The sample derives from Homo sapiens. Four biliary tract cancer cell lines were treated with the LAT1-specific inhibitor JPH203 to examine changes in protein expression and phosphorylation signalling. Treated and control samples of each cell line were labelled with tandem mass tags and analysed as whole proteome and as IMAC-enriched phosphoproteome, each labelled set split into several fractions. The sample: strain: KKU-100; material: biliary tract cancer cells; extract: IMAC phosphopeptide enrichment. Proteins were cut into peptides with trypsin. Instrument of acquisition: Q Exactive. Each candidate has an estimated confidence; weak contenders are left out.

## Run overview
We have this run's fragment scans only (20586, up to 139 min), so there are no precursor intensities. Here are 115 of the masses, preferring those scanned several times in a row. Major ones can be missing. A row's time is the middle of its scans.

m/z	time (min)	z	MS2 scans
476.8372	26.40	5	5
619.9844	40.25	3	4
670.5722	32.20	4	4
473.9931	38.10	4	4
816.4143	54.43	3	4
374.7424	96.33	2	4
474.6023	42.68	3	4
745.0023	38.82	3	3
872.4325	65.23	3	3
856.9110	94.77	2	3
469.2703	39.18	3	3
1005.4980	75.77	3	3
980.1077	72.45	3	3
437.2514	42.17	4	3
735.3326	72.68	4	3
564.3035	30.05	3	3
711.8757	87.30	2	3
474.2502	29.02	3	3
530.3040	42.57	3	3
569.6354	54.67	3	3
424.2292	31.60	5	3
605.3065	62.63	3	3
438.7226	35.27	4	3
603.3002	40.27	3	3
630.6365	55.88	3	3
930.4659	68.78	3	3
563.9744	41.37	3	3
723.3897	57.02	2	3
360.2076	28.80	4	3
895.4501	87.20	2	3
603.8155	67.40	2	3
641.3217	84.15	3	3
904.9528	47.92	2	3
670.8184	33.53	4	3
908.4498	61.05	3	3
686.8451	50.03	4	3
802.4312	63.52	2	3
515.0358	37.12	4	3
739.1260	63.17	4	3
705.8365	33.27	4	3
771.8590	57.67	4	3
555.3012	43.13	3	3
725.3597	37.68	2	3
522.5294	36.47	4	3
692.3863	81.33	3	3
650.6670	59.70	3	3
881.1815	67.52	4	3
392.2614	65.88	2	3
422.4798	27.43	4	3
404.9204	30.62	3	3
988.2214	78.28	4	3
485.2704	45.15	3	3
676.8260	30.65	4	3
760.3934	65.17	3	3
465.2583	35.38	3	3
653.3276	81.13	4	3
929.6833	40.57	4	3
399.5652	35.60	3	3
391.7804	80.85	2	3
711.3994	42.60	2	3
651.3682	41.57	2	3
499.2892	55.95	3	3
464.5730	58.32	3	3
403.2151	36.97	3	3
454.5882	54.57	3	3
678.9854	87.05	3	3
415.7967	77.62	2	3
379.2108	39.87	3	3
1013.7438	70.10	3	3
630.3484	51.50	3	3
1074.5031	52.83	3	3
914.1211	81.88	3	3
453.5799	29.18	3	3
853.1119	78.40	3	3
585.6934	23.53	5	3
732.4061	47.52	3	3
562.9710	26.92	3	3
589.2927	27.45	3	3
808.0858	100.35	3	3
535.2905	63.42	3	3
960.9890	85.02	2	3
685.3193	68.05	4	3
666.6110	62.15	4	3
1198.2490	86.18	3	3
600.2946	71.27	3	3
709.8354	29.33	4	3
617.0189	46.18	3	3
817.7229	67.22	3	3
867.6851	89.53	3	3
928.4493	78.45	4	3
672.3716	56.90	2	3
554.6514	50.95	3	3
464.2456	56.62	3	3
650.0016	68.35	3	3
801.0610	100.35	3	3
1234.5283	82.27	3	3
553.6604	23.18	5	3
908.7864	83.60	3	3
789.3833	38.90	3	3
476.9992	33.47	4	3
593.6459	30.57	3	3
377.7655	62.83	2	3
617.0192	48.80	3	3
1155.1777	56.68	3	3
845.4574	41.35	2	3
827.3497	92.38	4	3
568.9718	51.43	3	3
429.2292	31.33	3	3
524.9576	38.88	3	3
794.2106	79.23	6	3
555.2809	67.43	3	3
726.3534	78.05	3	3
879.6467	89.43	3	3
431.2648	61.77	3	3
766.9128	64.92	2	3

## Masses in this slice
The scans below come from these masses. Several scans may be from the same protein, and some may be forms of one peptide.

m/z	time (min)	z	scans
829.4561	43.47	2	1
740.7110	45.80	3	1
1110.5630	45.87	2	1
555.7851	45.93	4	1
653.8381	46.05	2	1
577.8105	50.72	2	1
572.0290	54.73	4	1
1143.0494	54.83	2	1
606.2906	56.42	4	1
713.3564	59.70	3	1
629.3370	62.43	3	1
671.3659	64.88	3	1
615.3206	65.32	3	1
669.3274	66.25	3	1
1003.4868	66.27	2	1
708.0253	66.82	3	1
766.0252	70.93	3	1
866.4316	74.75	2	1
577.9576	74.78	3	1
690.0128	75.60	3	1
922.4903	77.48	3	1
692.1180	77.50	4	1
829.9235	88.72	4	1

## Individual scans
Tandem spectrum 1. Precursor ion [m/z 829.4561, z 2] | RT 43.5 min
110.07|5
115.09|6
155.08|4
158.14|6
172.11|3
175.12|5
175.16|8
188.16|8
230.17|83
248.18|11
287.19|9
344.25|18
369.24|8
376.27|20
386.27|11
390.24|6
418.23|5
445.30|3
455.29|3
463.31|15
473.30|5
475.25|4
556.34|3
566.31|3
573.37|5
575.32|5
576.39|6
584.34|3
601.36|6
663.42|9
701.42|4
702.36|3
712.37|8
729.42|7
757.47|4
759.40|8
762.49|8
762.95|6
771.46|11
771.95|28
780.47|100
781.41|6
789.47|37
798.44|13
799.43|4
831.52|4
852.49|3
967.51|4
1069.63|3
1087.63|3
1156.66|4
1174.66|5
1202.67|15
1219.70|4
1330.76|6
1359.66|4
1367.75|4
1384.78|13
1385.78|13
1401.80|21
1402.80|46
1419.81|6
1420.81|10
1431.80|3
Ion assignments:
y1	376.27
y2	463.31
y3	576.39
y4	663.42
y5	762.49
b1	386.27
b2	473.30
b3	601.36
b4	729.42
y6-H3PO4	831.52
y8-H3PO4	1087.63
y9-H3PO4	1174.66
b2-H2O	455.29
b3-NH3	584.34
b5-H3PO4	798.44
a3	573.37
a4	701.42
prec-H3PO4²⁺	780.47
intact tag	230.17
Peptide call: (+229.16)-RSQQS(+79.97)VSLSK(+229.16)
Confidence: very high
Not ruled out: none in contention
Protein: A-kinase anchor protein 13 (AKAP13, Q12802)

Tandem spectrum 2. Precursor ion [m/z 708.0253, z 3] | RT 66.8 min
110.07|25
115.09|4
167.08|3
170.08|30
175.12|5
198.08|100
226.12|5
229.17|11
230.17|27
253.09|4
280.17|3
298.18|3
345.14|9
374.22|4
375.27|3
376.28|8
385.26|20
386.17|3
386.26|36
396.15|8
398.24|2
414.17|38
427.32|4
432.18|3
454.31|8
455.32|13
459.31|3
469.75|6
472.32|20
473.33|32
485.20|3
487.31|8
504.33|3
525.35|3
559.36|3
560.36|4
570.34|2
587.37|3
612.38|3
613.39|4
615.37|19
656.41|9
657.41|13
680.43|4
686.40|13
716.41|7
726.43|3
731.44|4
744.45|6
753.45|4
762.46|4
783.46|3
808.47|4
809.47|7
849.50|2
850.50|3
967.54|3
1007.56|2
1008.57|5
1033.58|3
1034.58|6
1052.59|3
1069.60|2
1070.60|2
Ion assignments:
y1	175.12
y6	716.41
b2	374.22
b3	487.31
b4	615.37
b5	686.40
b7²⁺	469.75
a3	459.31
a4	587.37
immonium H	110.07
intact tag	230.17
Peptide call: (+229.16)-GSLQAHDTSS(+79.97)LPTVIMR
Confidence: very low
Not ruled out: (+229.16)-GSLQAHDTS(+79.97)SLPTVIMR, very low; (+229.16)-GSLQAHDT(+79.97)SSLPTVIMR, very low
Protein: A-kinase anchor protein 13 (AKAP13, Q12802)

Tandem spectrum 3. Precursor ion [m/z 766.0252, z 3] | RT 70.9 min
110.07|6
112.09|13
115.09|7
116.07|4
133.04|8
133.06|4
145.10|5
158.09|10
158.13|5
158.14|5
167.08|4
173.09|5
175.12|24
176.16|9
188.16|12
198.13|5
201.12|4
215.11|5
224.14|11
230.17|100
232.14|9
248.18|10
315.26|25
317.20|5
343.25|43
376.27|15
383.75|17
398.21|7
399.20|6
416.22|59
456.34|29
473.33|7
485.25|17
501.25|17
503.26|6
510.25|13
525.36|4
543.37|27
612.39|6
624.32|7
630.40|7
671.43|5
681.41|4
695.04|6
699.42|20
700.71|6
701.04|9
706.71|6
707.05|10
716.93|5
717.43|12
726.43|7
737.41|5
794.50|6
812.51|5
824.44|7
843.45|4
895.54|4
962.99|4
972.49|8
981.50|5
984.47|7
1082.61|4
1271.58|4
Ion assignments:
y1	175.12
y2	232.14
y4	416.22
b1	343.25
b2	456.34
b3	543.37
b4	630.40
b5	717.43
y1-NH3	158.09
y2-NH3	215.11
y4-H2O	398.21
y4-NH3	399.20
y5-H3PO4	485.25
y9-H3PO4²⁺	501.25
b3-H2O	525.36
b4-H2O	612.39
b5-H2O	699.42
b6-H2O	812.51
a1	315.26
int(LS)	201.12
immonium R-NH3	112.09
immonium C(cam)	133.04
intact tag	230.17
Peptide call: (+229.16)-LLSSSLT(+79.97)ADC(+57.02)SLRS(+79.97)PSGR
Confidence: moderate
Not ruled out: (+229.16)-LLSSSLT(+79.97)ADC(+57.02)S(+79.97)LRSPSGR, very low; (+229.16)-LLSSSLTADC(+57.02)S(+79.97)LRS(+79.97)PSGR, very low
Protein: N-alpha-acetyltransferase 30 (NAA30, Q147X3)

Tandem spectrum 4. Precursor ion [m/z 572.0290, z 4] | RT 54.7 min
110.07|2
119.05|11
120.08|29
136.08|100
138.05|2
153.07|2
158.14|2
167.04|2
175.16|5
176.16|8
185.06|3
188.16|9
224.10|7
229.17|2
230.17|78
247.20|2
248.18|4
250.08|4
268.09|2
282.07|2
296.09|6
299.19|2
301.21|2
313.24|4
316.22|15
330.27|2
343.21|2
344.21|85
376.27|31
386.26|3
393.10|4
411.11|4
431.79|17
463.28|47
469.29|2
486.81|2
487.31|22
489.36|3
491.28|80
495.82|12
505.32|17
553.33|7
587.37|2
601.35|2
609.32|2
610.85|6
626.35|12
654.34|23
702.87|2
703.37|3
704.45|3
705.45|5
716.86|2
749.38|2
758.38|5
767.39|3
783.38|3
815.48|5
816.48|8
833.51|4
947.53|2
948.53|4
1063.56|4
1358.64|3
Ion assignments:
y1	376.27
y2	505.32
y3²⁺	431.79
y4²⁺	495.82
y5²⁺	553.33
y6²⁺	610.85
b1	344.21
b2	491.28
b3	654.34
b4	783.38
y2-H2O	487.31
y4-H2O²⁺	486.81
y8-H3PO4²⁺	702.87
y9-H3PO4²⁺	767.39
a1	316.22
a2	463.28
a3	626.35
int(DQK(+229.16))	601.35
immonium F	120.08
immonium Y	136.08
intact tag	230.17
y8-H3PO4²⁺ M+1	703.37
Peptide call: (+229.16)-NFYES(+79.97)DDDQK(+229.16)EK(+229.16)
Confidence: very high
Not ruled out: none in contention
Protein: AP-3 complex subunit beta-1 (AP3B1, O00203)

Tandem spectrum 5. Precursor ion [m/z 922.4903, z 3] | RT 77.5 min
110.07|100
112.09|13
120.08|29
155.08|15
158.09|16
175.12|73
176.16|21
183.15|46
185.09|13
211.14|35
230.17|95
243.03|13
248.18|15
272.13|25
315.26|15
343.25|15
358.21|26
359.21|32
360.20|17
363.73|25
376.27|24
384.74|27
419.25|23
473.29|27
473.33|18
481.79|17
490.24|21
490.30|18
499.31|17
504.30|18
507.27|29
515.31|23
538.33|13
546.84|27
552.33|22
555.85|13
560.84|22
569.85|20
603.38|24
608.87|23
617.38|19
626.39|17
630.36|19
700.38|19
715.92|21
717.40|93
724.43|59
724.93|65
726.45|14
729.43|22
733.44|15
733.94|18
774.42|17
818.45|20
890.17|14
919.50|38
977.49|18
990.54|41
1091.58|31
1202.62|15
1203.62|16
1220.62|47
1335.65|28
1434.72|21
Ion assignments:
y1	175.12
y3	360.20
y4	507.27
y6	717.40
y7	818.45
y8	919.50
y9	990.54
y10	1091.58
y11	1220.62
y12	1335.65
y13	1434.72
b1	359.21
b2	515.31
b4²⁺	384.74
y1-NH3	158.09
y2-NH3	272.13
y4-NH3	490.24
y6-NH3	700.38
y11-H2O	1202.62
b5-H3PO4²⁺	419.25
b7-H3PO4²⁺	504.30
b8-H3PO4²⁺	560.84
b9-H3PO4²⁺	617.38
b11-H3PO4²⁺	724.43
int(PI-CO)	183.15
int(PI)	211.14
int(PIF)	358.21
immonium R-NH3	112.09
immonium F	120.08
intact tag	230.17
b11-H3PO4²⁺ M+1	724.93
y11-H2O M+1	1203.62
Peptide call: (+229.16)-ERPRS(+79.97)AVLLVDETATTPIFANR
Confidence: very high
Not ruled out: none in contention
Protein: A-kinase anchor protein 13 (AKAP13, Q12802)

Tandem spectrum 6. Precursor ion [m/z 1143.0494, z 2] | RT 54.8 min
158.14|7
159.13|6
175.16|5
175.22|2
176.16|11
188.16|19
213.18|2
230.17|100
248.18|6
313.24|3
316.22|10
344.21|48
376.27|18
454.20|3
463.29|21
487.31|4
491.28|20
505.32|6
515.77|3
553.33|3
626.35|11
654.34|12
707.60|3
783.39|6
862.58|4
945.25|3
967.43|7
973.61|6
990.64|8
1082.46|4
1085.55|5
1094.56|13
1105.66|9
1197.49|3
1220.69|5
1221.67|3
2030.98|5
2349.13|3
Same neutral mass as scan 4, at another charge and at about the same time. Recurring here: scan 4's b1, b2, b3, b4, y1 and y2.
Ion assignments:
y1	376.27
y2	505.32
y3	862.58
y4	990.64
y5	1105.66
y6	1220.69
b1	344.21
b2	491.28
b3	654.34
b4	783.39
y2-H2O	487.31
y4-NH3	973.61
b6-H3PO4	967.43
b7-H3PO4	1082.46
b8-H3PO4	1197.49
a1	316.22
a2	463.29
a3	626.35
intact tag	230.17
Peptide call: (+229.16)-NFYES(+79.97)DDDQK(+229.16)EK(+229.16)
Confidence: very high
Not ruled out: none in contention
Protein: AP-3 complex subunit beta-1 (AP3B1, O00203)

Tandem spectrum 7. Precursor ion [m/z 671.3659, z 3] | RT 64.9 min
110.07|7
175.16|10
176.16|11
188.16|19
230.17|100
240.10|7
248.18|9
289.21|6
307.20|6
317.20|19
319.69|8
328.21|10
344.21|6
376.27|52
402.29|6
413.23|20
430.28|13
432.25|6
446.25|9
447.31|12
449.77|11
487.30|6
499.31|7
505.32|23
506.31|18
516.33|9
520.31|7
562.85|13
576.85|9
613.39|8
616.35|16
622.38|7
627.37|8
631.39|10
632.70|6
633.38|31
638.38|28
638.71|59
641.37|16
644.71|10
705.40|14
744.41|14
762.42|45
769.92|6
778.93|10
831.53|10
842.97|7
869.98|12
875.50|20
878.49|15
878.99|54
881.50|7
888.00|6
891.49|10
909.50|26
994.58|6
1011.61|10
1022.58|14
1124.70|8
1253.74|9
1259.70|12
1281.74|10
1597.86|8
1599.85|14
Ion assignments:
y1	376.27
y2	505.32
y3	633.38
y4	762.42
y5	875.50
y9	1259.70
b1	317.20
b2	430.28
y2-H2O	487.30
y3-NH3	616.35
y4-H2O	744.41
b3-H3PO4	499.31
b4-H3PO4²⁺	328.21
b8-H3PO4²⁺	520.31
b9-H3PO4²⁺	576.85
b10-H3PO4	1281.74
b10-H3PO4²⁺	641.37
b11-H3PO4²⁺	705.40
b12-H3PO4²⁺	769.92
a1	289.21
a2	402.29
prec-H3PO4³⁺	638.71
intact tag	230.17
Peptide call: (+229.16)-SLS(+79.97)RPSSLIEQEK(+229.16)
Confidence: very high
Not ruled out: none in contention
Protein: A-kinase anchor protein 13 (AKAP13, Q12802)

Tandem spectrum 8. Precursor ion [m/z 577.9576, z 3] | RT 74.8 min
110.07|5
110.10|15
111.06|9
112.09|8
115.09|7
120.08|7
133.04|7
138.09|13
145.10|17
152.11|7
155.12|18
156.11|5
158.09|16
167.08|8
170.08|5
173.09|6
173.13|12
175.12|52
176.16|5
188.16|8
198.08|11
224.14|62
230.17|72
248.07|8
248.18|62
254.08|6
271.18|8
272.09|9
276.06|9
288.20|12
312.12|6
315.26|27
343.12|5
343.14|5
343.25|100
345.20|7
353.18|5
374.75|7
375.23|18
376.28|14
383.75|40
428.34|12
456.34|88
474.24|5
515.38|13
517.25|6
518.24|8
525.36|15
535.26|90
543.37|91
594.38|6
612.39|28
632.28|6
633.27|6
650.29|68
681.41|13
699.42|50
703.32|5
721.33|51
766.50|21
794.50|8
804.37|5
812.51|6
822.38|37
Ion assignments:
y1	175.12
y2	288.20
y3	375.23
y4	535.26
y5	650.29
y6	721.33
y7	822.38
b1	343.25
b2	456.34
b3	543.37
y1-NH3	158.09
y2-NH3	271.18
y4-H2O	517.25
y4-NH3	518.24
y5-H2O	632.28
y5-NH3	633.27
y6-H2O	703.32
y7-H2O	804.37
b3-H2O	525.36
b4-H3PO4	612.39
b5-H3PO4	699.42
b6-H3PO4	812.51
a1	315.26
a2	428.34
a3	515.38
int(TA-CO)	145.10
int(TA)	173.09
int(C(+57.02)S)	248.07
int(DC(+57.02))	276.06
immonium R-NH3	112.09
immonium C(cam)	133.04
intact tag	230.17
Peptide call: (+229.16)-LLSS(+79.97)SLTADC(+57.02)SLR
Confidence: low
Not ruled out: (+229.16)-LLSSS(+79.97)LTADC(+57.02)SLR, low
Protein: N-alpha-acetyltransferase 30 (NAA30, Q147X3)

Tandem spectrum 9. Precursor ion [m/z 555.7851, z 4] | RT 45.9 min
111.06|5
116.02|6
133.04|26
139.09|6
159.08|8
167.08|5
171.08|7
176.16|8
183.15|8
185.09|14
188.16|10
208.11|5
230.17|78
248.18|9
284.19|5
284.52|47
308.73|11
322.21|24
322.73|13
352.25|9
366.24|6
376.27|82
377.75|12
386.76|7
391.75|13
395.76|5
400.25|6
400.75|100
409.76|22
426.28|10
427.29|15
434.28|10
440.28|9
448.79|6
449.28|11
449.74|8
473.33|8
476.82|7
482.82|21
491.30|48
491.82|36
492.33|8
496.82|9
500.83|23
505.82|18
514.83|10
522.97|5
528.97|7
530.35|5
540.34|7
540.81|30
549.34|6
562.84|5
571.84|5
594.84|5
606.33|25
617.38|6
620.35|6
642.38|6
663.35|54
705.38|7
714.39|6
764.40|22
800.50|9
Ion assignments:
y1	376.27
y2	491.30
y3	606.33
y4	663.35
y5	764.40
b2²⁺	322.73
b3²⁺	366.24
b4²⁺	449.74
b4-H3PO4	800.50
b4-H3PO4²⁺	400.75
b5-H3PO4²⁺	449.28
b6-H3PO4²⁺	505.82
immonium C(cam)	133.04
intact tag	230.17
Peptide call: (+229.16)-GK(+229.16)SS(+79.97)PIC(+57.02)STTGDDK(+229.16)
Confidence: high
Not ruled out: none in contention
Protein: A-kinase anchor protein 13 (AKAP13, Q12802)

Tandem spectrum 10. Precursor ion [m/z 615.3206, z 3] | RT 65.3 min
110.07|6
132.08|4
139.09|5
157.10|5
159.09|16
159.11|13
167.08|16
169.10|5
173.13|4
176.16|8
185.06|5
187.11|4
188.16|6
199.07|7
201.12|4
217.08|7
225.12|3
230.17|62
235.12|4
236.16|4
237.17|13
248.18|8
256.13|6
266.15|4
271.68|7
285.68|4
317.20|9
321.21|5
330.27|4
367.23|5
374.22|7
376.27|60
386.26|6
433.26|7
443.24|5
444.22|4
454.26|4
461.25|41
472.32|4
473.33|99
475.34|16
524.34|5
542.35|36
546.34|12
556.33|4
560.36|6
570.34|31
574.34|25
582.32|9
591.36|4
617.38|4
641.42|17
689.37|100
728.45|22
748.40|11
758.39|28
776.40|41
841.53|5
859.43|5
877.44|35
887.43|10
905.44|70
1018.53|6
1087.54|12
Ion assignments:
y1	376.27
y2	473.33
y2²⁺	237.17
b1	317.20
b2	374.22
b3	461.25
b4	574.34
b5	689.37
b6	776.40
b7	905.44
b8	1018.53
y3-H3PO4	542.35
y3-H3PO4²⁺	271.68
y4-H3PO4	641.42
y4-H3PO4²⁺	321.21
y5-H3PO4	728.45
y6-H3PO4	841.53
b3-H2O	443.24
b4-H2O	556.33
b6-H2O	758.39
b7-H2O	887.43
b9-H2O	1087.54
a3	433.26
a4	546.34
a6	748.40
a7	877.44
int(SV-CO)	159.11
int(SV-H2O)	169.10
int(SL-CO)	173.13
int(SV)	187.11
int(SE-H2O)	199.07
int(SL)	201.12
int(SE)	217.08
intact tag	230.17
Peptide call: (+229.16)-SGSLDSELSVS(+79.97)PK(+229.16)
Confidence: very high
Not ruled out: none in contention
Protein: A-kinase anchor protein 13 (AKAP13, Q12802)

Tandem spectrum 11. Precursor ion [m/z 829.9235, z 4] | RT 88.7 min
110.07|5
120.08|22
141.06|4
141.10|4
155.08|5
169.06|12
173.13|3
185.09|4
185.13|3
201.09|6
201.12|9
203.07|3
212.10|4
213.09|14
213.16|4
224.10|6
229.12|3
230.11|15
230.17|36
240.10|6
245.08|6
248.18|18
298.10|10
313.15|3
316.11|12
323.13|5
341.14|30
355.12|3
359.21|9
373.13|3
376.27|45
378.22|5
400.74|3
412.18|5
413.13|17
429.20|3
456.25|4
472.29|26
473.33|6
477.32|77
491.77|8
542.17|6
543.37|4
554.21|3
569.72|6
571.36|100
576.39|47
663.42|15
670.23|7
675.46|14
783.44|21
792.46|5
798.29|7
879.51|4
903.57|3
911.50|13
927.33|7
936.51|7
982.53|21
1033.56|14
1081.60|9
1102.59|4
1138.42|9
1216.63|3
Ion assignments:
y1	376.27
y2	477.32
y3	576.39
y4	663.42
y5	792.46
y7	936.51
y8	1033.56
b1	359.21
b2	472.29
b3	571.36
b5	783.44
b6	911.50
b7	982.53
b8	1081.60
y9-H3PO4	1102.59
y10-H3PO4	1216.63
a3	543.37
int(PG)	155.08
int(IS-CO)	173.13
int(PD-CO)	185.09
int(LA)	185.13
int(IS)	201.12
int(SD)	203.07
int(PD)	213.09
int(LV)	213.16
int(PDQ)	341.14
int(PDQA)	412.18
immonium F	120.08
intact tag	230.17
Peptide call: (+229.16)-ELVPDQAVISDSTFSLANS(+79.97)PGSESVTK(+229.16)
Confidence: moderate
Not ruled out: (+229.16)-ELVPDQAVIS(+79.97)DSTFSLANSPGSESVTK(+229.16), very low
Protein: A-kinase anchor protein 13 (AKAP13, Q12802)

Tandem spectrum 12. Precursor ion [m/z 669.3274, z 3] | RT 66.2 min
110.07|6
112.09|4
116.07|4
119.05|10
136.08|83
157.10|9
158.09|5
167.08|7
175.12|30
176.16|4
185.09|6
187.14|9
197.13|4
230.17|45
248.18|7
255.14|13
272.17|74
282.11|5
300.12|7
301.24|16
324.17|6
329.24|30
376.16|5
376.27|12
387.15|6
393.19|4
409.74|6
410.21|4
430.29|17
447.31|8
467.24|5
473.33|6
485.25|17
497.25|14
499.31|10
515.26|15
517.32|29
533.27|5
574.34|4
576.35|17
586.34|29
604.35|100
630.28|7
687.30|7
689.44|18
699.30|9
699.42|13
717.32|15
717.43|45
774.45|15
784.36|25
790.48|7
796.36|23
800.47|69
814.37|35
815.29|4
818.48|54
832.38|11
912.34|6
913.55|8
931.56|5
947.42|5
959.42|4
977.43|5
Ion assignments:
y1	175.12
y2	272.17
y7	815.29
y8	912.34
b1	329.24
b2	430.29
b3	517.32
b4	604.35
b5	717.43
b6	818.48
b7	931.56
y1-NH3	158.09
y2-NH3	255.14
y5-H3PO4	515.26
y6-H3PO4	630.28
y7-H3PO4	717.32
y8-H3PO4	814.37
y9-H3PO4	977.43
b3-H2O	499.31
b4-H2O	586.34
b5-H2O	699.42
b6-H2O	800.47
b7-H2O	913.55
a1	301.24
a4	576.35
a5	689.44
a6	790.48
int(PS-CO)	157.10
int(PS-H2O)	167.08
int(PS)	185.09
int(PSD-H2O)	282.11
int(PSD)	300.12
int(PSDS)	387.15
immonium R-NH3	112.09
immonium Y	136.08
intact tag	230.17
Peptide call: (+229.16)-VTSSITIYPSDSSS(+79.97)PR
Confidence: moderate
Not ruled out: (+229.16)-VTSSITIYPSDS(+79.97)SSPR, very low; (+229.16)-VTSSITIYPSDSS(+79.97)SPR, very low
Protein: Leucine zipper protein 1 (LUZP1, Q86V48)

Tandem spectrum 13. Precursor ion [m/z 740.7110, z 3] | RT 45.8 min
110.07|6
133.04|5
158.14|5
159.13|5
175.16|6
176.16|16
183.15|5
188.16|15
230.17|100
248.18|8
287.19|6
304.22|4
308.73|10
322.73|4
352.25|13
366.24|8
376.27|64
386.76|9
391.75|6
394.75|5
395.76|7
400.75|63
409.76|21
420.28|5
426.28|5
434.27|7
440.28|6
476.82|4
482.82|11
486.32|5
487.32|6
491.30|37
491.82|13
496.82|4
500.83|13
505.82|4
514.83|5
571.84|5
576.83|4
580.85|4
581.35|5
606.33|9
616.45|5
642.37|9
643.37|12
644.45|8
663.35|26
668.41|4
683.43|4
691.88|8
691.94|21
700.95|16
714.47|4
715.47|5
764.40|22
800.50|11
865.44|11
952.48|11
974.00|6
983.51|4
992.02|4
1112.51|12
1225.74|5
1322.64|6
The same neutral mass as scan 9, in a different charge state and at about the same time. Shared peaks include scan 9's b2²⁺, b3²⁺, y1, y2, y3, y4 and y5.
Ion assignments:
y1	376.27
y2	491.30
y3	606.33
y4	663.35
y5	764.40
y6	865.44
y7	952.48
y8	1112.51
y10	1322.64
b1	287.19
b2	644.45
b2²⁺	322.73
b3²⁺	366.24
b4-H3PO4	800.50
b4-H3PO4²⁺	400.75
b6-H3PO4²⁺	505.82
a2	616.45
immonium C(cam)	133.04
intact tag	230.17
Peptide call: (+229.16)-GK(+229.16)SS(+79.97)PIC(+57.02)STTGDDK(+229.16)
Confidence: very high
Not ruled out: none in contention
Protein: A-kinase anchor protein 13 (AKAP13, Q12802)

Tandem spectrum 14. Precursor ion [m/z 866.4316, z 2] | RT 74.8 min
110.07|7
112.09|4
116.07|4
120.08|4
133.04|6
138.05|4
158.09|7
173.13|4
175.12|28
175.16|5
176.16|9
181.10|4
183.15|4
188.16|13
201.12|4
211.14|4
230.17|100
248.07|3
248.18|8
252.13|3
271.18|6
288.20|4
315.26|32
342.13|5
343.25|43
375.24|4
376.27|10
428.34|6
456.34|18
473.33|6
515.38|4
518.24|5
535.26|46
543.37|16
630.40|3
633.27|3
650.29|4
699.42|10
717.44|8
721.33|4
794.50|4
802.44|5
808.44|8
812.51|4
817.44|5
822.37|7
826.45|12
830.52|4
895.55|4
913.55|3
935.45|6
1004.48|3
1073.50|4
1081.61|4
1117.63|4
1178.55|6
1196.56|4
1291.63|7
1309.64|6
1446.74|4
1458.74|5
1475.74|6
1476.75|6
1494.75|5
Ion assignments:
y1	175.12
y2	288.20
y3	375.24
y4	535.26
y5	650.29
y6	721.33
y7	822.37
y8	935.45
b1	343.25
b2	456.34
b3	543.37
b4	630.40
y1-NH3	158.09
y2-NH3	271.18
y4-NH3	518.24
y5-NH3	633.27
y9-H3PO4	1004.48
y11-H3PO4	1178.55
y12-H3PO4	1291.63
b5-H3PO4	699.42
b6-H3PO4	812.51
b7-H3PO4	913.55
a1	315.26
a2	428.34
a3	515.38
prec-H3PO4²⁺	817.44
int(LS-CO)	173.13
int(LS)	201.12
int(C(+57.02)S)	248.07
immonium R-NH3	112.09
immonium C(cam)	133.04
intact tag	230.17
Peptide call: (+229.16)-LLSSS(+79.97)LTADC(+57.02)SLR
Confidence: high
Not ruled out: (+229.16)-LLSSSLT(+79.97)ADC(+57.02)SLR, very low
Protein: N-alpha-acetyltransferase 30 (NAA30, Q147X3)

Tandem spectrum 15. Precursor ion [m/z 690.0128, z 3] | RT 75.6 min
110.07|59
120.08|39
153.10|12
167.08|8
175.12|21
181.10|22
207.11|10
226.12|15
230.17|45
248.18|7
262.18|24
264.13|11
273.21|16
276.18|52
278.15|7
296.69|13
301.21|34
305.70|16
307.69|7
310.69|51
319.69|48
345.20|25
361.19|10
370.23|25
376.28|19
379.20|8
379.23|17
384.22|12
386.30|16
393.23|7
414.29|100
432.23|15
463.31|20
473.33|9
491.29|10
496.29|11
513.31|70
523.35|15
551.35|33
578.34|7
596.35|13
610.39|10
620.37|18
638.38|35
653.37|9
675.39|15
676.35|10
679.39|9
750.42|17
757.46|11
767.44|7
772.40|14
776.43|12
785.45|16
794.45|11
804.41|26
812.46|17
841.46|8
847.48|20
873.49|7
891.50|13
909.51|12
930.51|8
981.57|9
Ion assignments:
y1	175.12
y4	513.31
b1	301.21
b2	414.29
b3	551.35
b3²⁺	276.18
b4	638.38
b4²⁺	319.69
b5	785.45
b5²⁺	393.23
y4-NH3	496.29
y5-H3PO4	596.35
y7-H3PO4	794.45
y8-H3PO4	891.50
b4-H2O	620.37
b4-H2O²⁺	310.69
b5-H2O	767.44
b5-H2O²⁺	384.22
b7-H3PO4	981.57
b7-H3PO4²⁺	491.29
a1	273.21
a2	386.30
a3	523.35
a4	610.39
a5	757.46
int(PQ)	226.12
immonium H	110.07
immonium F	120.08
intact tag	230.17
Peptide call: (+229.16)-ALHSFIT(+79.97)PPTT(+79.97)PQLR
Confidence: high
Not ruled out: none in contention
Protein: Kinase suppressor of Ras 1 (KSR1, Q8IVT5)

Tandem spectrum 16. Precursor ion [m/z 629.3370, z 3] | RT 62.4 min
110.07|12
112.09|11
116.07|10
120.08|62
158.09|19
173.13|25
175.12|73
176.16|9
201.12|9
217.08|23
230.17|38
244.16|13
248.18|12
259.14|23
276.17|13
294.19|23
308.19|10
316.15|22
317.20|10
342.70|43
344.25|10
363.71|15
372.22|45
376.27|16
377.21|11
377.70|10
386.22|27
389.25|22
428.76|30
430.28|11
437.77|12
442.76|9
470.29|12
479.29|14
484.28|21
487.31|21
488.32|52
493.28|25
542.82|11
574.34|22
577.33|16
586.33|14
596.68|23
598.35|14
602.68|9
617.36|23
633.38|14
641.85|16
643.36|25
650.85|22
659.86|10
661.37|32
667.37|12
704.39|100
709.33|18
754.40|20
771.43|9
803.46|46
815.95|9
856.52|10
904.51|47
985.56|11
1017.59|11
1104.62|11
Ion assignments:
y1	175.12
y2	276.17
y3	389.25
y4	488.32
y5	617.36
y6	704.39
y7	803.46
y8	904.51
y9	1017.59
y10	1104.62
b2²⁺	244.16
b3²⁺	308.19
y1-NH3	158.09
y2-NH3	259.14
y3-NH3	372.22
b2-NH3	470.29
b3-NH3	598.35
b4-H3PO4²⁺	342.70
b5-H3PO4	771.43
b5-H3PO4²⁺	386.22
b6-H3PO4²⁺	442.76
b7-H3PO4	985.56
b7-H3PO4²⁺	493.28
b8-H3PO4²⁺	542.82
b9-H3PO4²⁺	586.33
b10-H3PO4²⁺	650.85
prec-H3PO4³⁺	596.68
int(SL-CO)	173.13
int(SL)	201.12
int(SE)	217.08
int(VSE)	316.15
immonium R-NH3	112.09
intact tag	230.17
Peptide call: (+229.16)-RTQS(+79.97)SLTVSEVLTR
Confidence: very high
Not ruled out: none in contention
Protein: Leucine zipper protein 1 (LUZP1, Q86V48)

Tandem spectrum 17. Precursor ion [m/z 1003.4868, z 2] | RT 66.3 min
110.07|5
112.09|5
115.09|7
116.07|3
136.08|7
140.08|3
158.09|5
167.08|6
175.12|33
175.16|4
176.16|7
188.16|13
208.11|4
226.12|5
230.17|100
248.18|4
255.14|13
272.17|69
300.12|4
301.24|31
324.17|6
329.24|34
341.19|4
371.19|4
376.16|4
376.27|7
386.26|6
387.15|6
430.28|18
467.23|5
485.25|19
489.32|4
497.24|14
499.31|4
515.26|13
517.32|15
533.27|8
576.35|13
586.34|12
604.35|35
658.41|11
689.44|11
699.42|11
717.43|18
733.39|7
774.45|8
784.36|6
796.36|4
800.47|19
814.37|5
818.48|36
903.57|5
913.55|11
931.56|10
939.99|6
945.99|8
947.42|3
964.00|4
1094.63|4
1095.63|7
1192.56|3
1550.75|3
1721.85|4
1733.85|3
Ion assignments:
y1	175.12
y2	272.17
b1	329.24
b2	430.28
b3	517.32
b4	604.35
b5	717.43
b6	818.48
b7	931.56
b8	1094.63
y1-NH3	158.09
y2-NH3	255.14
y3-H3PO4	341.19
y5-H3PO4	515.26
y8-H3PO4	814.37
b3-H2O	499.31
b4-H2O	586.34
b5-H2O	699.42
b6-H2O	800.47
b7-H2O	913.55
a1	301.24
a3	489.32
a4	576.35
a5	689.44
a7	903.57
int(PSD)	300.12
int(PSDS)	387.15
immonium R-NH3	112.09
immonium Y	136.08
intact tag	230.17
Peptide call: (+229.16)-VTSSITIYPSDSSS(+79.97)PR
Confidence: high
Not ruled out: (+229.16)-VTSSITIYPS(+79.97)DSSSPR, very low
Protein: Leucine zipper protein 1 (LUZP1, Q86V48)

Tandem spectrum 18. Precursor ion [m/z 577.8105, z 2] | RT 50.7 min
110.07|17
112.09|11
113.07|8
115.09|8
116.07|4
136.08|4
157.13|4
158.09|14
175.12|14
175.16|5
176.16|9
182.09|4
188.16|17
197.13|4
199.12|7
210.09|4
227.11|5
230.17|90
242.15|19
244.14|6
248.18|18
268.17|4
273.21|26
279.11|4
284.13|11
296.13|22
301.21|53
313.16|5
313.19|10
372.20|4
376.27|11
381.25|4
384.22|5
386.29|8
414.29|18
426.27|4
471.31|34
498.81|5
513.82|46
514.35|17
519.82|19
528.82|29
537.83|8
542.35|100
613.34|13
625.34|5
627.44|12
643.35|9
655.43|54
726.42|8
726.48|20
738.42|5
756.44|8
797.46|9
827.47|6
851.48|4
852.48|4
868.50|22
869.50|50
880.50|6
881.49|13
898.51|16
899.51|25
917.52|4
Ion assignments:
y1	175.12
b1	301.21
b2	414.29
b3	471.31
b4	542.35
b5	655.43
b6	726.48
y1-NH3	158.09
y2-H3PO4	244.14
y7-H3PO4	643.35
y8-H3PO4	756.44
a1	273.21
a2	386.29
a4	514.35
a5	627.44
prec-H3PO4²⁺	528.82
int(IGA)	242.15
int(GALA)	313.19
immonium R-NH3	112.09
intact tag	230.17
Peptide call: (+229.16)-AIGALASS(+79.97)R
Confidence: high
Not ruled out: (+229.16)-AIGALAS(+79.97)SR, very low
Protein: Leucine zipper protein 1 (LUZP1, Q86V48)

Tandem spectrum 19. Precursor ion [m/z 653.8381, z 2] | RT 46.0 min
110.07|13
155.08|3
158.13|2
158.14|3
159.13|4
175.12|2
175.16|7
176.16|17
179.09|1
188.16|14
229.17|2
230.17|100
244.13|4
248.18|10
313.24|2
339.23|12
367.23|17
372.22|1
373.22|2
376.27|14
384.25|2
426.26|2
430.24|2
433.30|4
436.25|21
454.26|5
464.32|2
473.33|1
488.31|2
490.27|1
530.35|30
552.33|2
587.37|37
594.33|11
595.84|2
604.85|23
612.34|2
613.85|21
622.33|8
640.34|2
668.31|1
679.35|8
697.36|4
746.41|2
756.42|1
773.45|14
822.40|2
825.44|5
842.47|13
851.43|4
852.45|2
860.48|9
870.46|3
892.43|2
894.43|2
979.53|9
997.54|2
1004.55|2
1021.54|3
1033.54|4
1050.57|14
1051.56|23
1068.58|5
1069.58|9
Ion assignments:
y1	376.27
y2	433.30
y3	530.35
y4	587.37
y5	773.45
b1	367.23
y5-NH3	756.42
y6-H3PO4	842.47
b2-H3PO4	436.25
b3-H3PO4	622.33
b4-H3PO4	679.35
a1	339.23
prec-H3PO4²⁺	604.85
immonium H	110.07
intact tag	230.17
Peptide call: (+229.16)-HS(+79.97)WGPGK(+229.16)
Confidence: very high
Not ruled out: none in contention
Protein: A-kinase anchor protein 13 (AKAP13, Q12802)

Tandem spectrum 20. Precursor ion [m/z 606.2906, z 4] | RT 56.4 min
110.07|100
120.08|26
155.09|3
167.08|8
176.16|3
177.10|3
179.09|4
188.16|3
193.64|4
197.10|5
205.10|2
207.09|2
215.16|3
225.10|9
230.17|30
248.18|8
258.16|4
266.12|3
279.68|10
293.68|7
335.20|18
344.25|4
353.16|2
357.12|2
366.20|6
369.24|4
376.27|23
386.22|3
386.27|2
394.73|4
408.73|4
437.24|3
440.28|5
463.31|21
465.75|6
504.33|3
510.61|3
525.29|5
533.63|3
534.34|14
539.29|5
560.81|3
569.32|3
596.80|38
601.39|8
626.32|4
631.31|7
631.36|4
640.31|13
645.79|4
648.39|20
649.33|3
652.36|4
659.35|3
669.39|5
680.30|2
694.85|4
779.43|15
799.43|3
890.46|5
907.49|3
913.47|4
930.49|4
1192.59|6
Ion assignments:
y1	376.27
y2	463.31
y3	534.34
y4	648.39
y5	779.43
y6	907.49
b1	386.27
b1²⁺	193.64
b3²⁺	293.68
b9²⁺	645.79
y4-NH3	631.36
y6-NH3	890.46
b2-NH3	440.28
b3-NH3	569.32
b4-H3PO4	669.39
b4-H3PO4²⁺	335.20
b5-H3PO4²⁺	408.73
b6-H3PO4²⁺	437.24
b7-H3PO4	930.49
b7-H3PO4²⁺	465.75
b8-H3PO4²⁺	539.29
b9-H3PO4	1192.59
b9-H3PO4²⁺	596.80
b10-H3PO4²⁺	640.31
b10-H2O²⁺	680.30
int(FG-CO)	177.10
int(SH-CO)	197.10
int(FG)	205.10
int(SH-H2O)	207.09
int(SH)	225.10
int(HQ)	266.12
int(SHQ)	353.16
immonium H	110.07
immonium F	120.08
intact tag	230.17
Peptide call: (+229.16)-RAET(+79.97)FGGFDSHQMNASK(+229.16) with an M+1 precursor
Confidence: very high
Not ruled out: none in contention
Protein: A-kinase anchor protein 13 (AKAP13, Q12802)

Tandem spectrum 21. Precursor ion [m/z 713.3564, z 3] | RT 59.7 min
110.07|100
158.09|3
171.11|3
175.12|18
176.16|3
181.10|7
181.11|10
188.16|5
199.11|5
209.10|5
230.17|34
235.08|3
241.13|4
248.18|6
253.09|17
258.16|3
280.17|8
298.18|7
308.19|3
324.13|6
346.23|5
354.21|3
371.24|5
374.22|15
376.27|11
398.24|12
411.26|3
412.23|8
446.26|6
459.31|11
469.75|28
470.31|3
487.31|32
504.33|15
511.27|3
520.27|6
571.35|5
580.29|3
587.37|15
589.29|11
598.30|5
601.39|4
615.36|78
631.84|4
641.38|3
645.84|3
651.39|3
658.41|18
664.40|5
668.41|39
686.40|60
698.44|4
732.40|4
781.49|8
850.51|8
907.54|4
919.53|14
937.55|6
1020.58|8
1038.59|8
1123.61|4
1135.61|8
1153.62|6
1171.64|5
Ion assignments:
y1	175.12
y6	732.40
b2	374.22
b3	487.31
b4	615.36
b5	686.40
b6²⁺	412.23
b7²⁺	469.75
b8²⁺	520.27
y1-NH3	158.09
y2-CH4SO	258.16
y3-CH4SO	371.24
y4-CH4SO	470.31
y5-CH4SO	571.35
y6-CH4SO	668.41
y7-CH4SO	781.49
b8-H2O²⁺	511.27
b10-H3PO4²⁺	598.30
a2	346.23
a3	459.31
a4	587.37
a5	658.41
int(PT-CO)	171.11
int(PT-H2O)	181.10
int(AH-CO)	181.11
int(PT)	199.11
int(AH)	209.10
int(HD)	253.09
int(PTV-H2O)	280.17
int(PTV)	298.18
int(AHD)	324.13
int(LPTV)	411.26
immonium H	110.07
intact tag	230.17
Peptide call: (+229.16)-GSLQAHDTSS(+79.97)LPTVIM(+15.99)R
Confidence: low
Not ruled out: (+229.16)-GSLQAHDTS(+79.97)SLPTVIM(+15.99)R, very low; (+229.16)-GSLQAHDT(+79.97)SSLPTVIM(+15.99)R, very low
Protein: A-kinase anchor protein 13 (AKAP13, Q12802)

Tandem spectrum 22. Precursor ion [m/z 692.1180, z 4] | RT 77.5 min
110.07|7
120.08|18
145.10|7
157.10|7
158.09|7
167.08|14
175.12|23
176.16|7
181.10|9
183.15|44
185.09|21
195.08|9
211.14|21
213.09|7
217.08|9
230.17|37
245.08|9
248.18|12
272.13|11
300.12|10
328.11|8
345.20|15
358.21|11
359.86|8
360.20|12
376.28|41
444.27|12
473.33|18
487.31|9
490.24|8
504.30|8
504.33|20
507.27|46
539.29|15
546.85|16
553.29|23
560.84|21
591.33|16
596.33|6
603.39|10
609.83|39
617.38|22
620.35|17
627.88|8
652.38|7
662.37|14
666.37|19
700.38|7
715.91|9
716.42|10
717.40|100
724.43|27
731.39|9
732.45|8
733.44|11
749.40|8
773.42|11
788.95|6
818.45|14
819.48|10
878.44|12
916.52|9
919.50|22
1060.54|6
Same neutral mass as scan 5, at another charge and at about the same time. Recurring here: scan 5's y1, y3, y4, y6, y7 and y8.
Ion assignments:
y1	175.12
y3	360.20
y4	507.27
y5	620.35
y6	717.40
y7	818.45
y8	919.50
b7²⁺	553.29
b8²⁺	609.83
b9²⁺	666.37
b11²⁺	773.42
y1-NH3	158.09
y2-NH3	272.13
y4-NH3	490.24
y6-NH3	700.38
b7-H3PO4²⁺	504.30
b8-H3PO4²⁺	560.84
b9-H3PO4²⁺	617.38
b11-H3PO4²⁺	724.43
b12-H3PO4²⁺	788.95
int(PI-CO)	183.15
int(PI)	211.14
int(DE-CO)	217.08
int(DE)	245.08
int(PIF)	358.21
immonium F	120.08
intact tag	230.17
Peptide call: (+229.16)-ERPRS(+79.97)AVLLVDETATTPIFANR
Confidence: very high
Not ruled out: none in contention
Protein: A-kinase anchor protein 13 (AKAP13, Q12802)

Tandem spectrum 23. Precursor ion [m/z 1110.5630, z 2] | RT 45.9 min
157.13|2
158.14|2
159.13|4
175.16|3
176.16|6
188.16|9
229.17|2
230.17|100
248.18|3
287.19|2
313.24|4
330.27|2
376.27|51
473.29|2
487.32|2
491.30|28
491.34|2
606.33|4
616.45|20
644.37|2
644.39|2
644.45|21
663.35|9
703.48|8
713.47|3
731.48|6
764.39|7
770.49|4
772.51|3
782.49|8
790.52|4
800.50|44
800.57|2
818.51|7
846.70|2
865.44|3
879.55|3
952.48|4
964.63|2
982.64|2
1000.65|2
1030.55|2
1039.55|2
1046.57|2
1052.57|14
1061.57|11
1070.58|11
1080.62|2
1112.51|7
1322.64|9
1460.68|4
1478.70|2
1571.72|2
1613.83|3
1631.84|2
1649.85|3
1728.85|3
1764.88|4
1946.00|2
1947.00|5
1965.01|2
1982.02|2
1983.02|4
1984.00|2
The same neutral mass as scan 9, in a different charge state and at about the same time. The peaks in common include that scan's y1, y2, y3, y4 and y5.
Ion assignments:
y1	376.27
y2	491.30
y3	606.33
y4	663.35
y5	764.39
y6	865.44
y7	952.48
y8	1112.51
y10	1322.64
b1	287.19
b2	644.45
b3	731.48
y2-H2O	473.29
y12-H3PO4	1478.70
b3-H2O	713.47
b4-H3PO4	800.50
b12-H3PO4	1631.84
a2	616.45
a3	703.48
prec-H3PO4²⁺	1061.57
intact tag	230.17
Peptide call: (+229.16)-GK(+229.16)SS(+79.97)PIC(+57.02)STTGDDK(+229.16)
Confidence: very high
Not ruled out: none in contention
Protein: A-kinase anchor protein 13 (AKAP13, Q12802)

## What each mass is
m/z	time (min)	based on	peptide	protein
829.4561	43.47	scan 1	(+229.16)-RSQQS(+79.97)VSLSK(+229.16)	AKAP13
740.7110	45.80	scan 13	(+229.16)-GK(+229.16)SS(+79.97)PIC(+57.02)STTGDDK(+229.16)	AKAP13
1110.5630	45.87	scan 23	(+229.16)-GK(+229.16)SS(+79.97)PIC(+57.02)STTGDDK(+229.16)	AKAP13
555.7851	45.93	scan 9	(+229.16)-GK(+229.16)SS(+79.97)PIC(+57.02)STTGDDK(+229.16)	AKAP13
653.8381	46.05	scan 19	(+229.16)-HS(+79.97)WGPGK(+229.16)	AKAP13
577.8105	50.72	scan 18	(+229.16)-AIGALASS(+79.97)R (site uncertain)	LUZP1
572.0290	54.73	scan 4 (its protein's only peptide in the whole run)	(+229.16)-NFYES(+79.97)DDDQK(+229.16)EK(+229.16)	AP3B1 (rests on one peptide)
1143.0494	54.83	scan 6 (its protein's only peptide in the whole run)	(+229.16)-NFYES(+79.97)DDDQK(+229.16)EK(+229.16)	AP3B1 (rests on one peptide)
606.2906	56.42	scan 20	(+229.16)-RAET(+79.97)FGGFDSHQMNASK(+229.16) with an M+1 precursor	AKAP13
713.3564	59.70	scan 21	(+229.16)-GSLQAHDTSS(+79.97)LPTVIM(+15.99)R (site uncertain)	AKAP13
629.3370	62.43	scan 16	(+229.16)-RTQS(+79.97)SLTVSEVLTR	LUZP1
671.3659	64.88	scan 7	(+229.16)-SLS(+79.97)RPSSLIEQEK(+229.16)	AKAP13
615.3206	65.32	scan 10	(+229.16)-SGSLDSELSVS(+79.97)PK(+229.16)	AKAP13
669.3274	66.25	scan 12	(+229.16)-VTSSITIYPSDSSS(+79.97)PR (site uncertain)	LUZP1
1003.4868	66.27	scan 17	(+229.16)-VTSSITIYPSDSSS(+79.97)PR (site uncertain)	LUZP1
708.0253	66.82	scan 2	(+229.16)-GSLQAHDTSS(+79.97)LPTVIMR (site uncertain)	AKAP13
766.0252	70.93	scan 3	(+229.16)-LLSSSLT(+79.97)ADC(+57.02)SLRS(+79.97)PSGR (site uncertain)	NAA30
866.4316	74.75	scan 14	(+229.16)-LLSSS(+79.97)LTADC(+57.02)SLR (site uncertain)	NAA30
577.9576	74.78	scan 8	(+229.16)-LLSS(+79.97)SLTADC(+57.02)SLR (site uncertain)	NAA30
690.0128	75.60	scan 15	(+229.16)-ALHSFIT(+79.97)PPTT(+79.97)PQLR	KSR1
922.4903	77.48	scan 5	(+229.16)-ERPRS(+79.97)AVLLVDETATTPIFANR	AKAP13
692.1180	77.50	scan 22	(+229.16)-ERPRS(+79.97)AVLLVDETATTPIFANR	AKAP13
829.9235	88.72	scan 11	(+229.16)-ELVPDQAVISDSTFSLANS(+79.97)PGSESVTK(+229.16) (site uncertain)	AKAP13

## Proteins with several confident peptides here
- Scans 1, 2, 5, 7, 9, 10, 11, 13, 19, 20, 21, 22 and 23: 9 peptides of A-kinase anchor protein 13 (AKAP13, Q12802). These scans cover residues 647-660, 772-798, 1564-1570, 1848-1864, 1872-1903, 2464-2480, 2561-2573 and 2718-2730 of its 2813 residues.
- Scans 3, 8 and 14: 2 peptides of N-alpha-acetyltransferase 30 (NAA30, Q147X3). These scans cover residues 186-203 of its 362 residues.
- Scans 12, 16, 17 and 18: 3 peptides of Leucine zipper protein 1 (LUZP1, Q86V48). These scans cover residues 563-571, 792-807 and 992-1005 of its 1076 residues.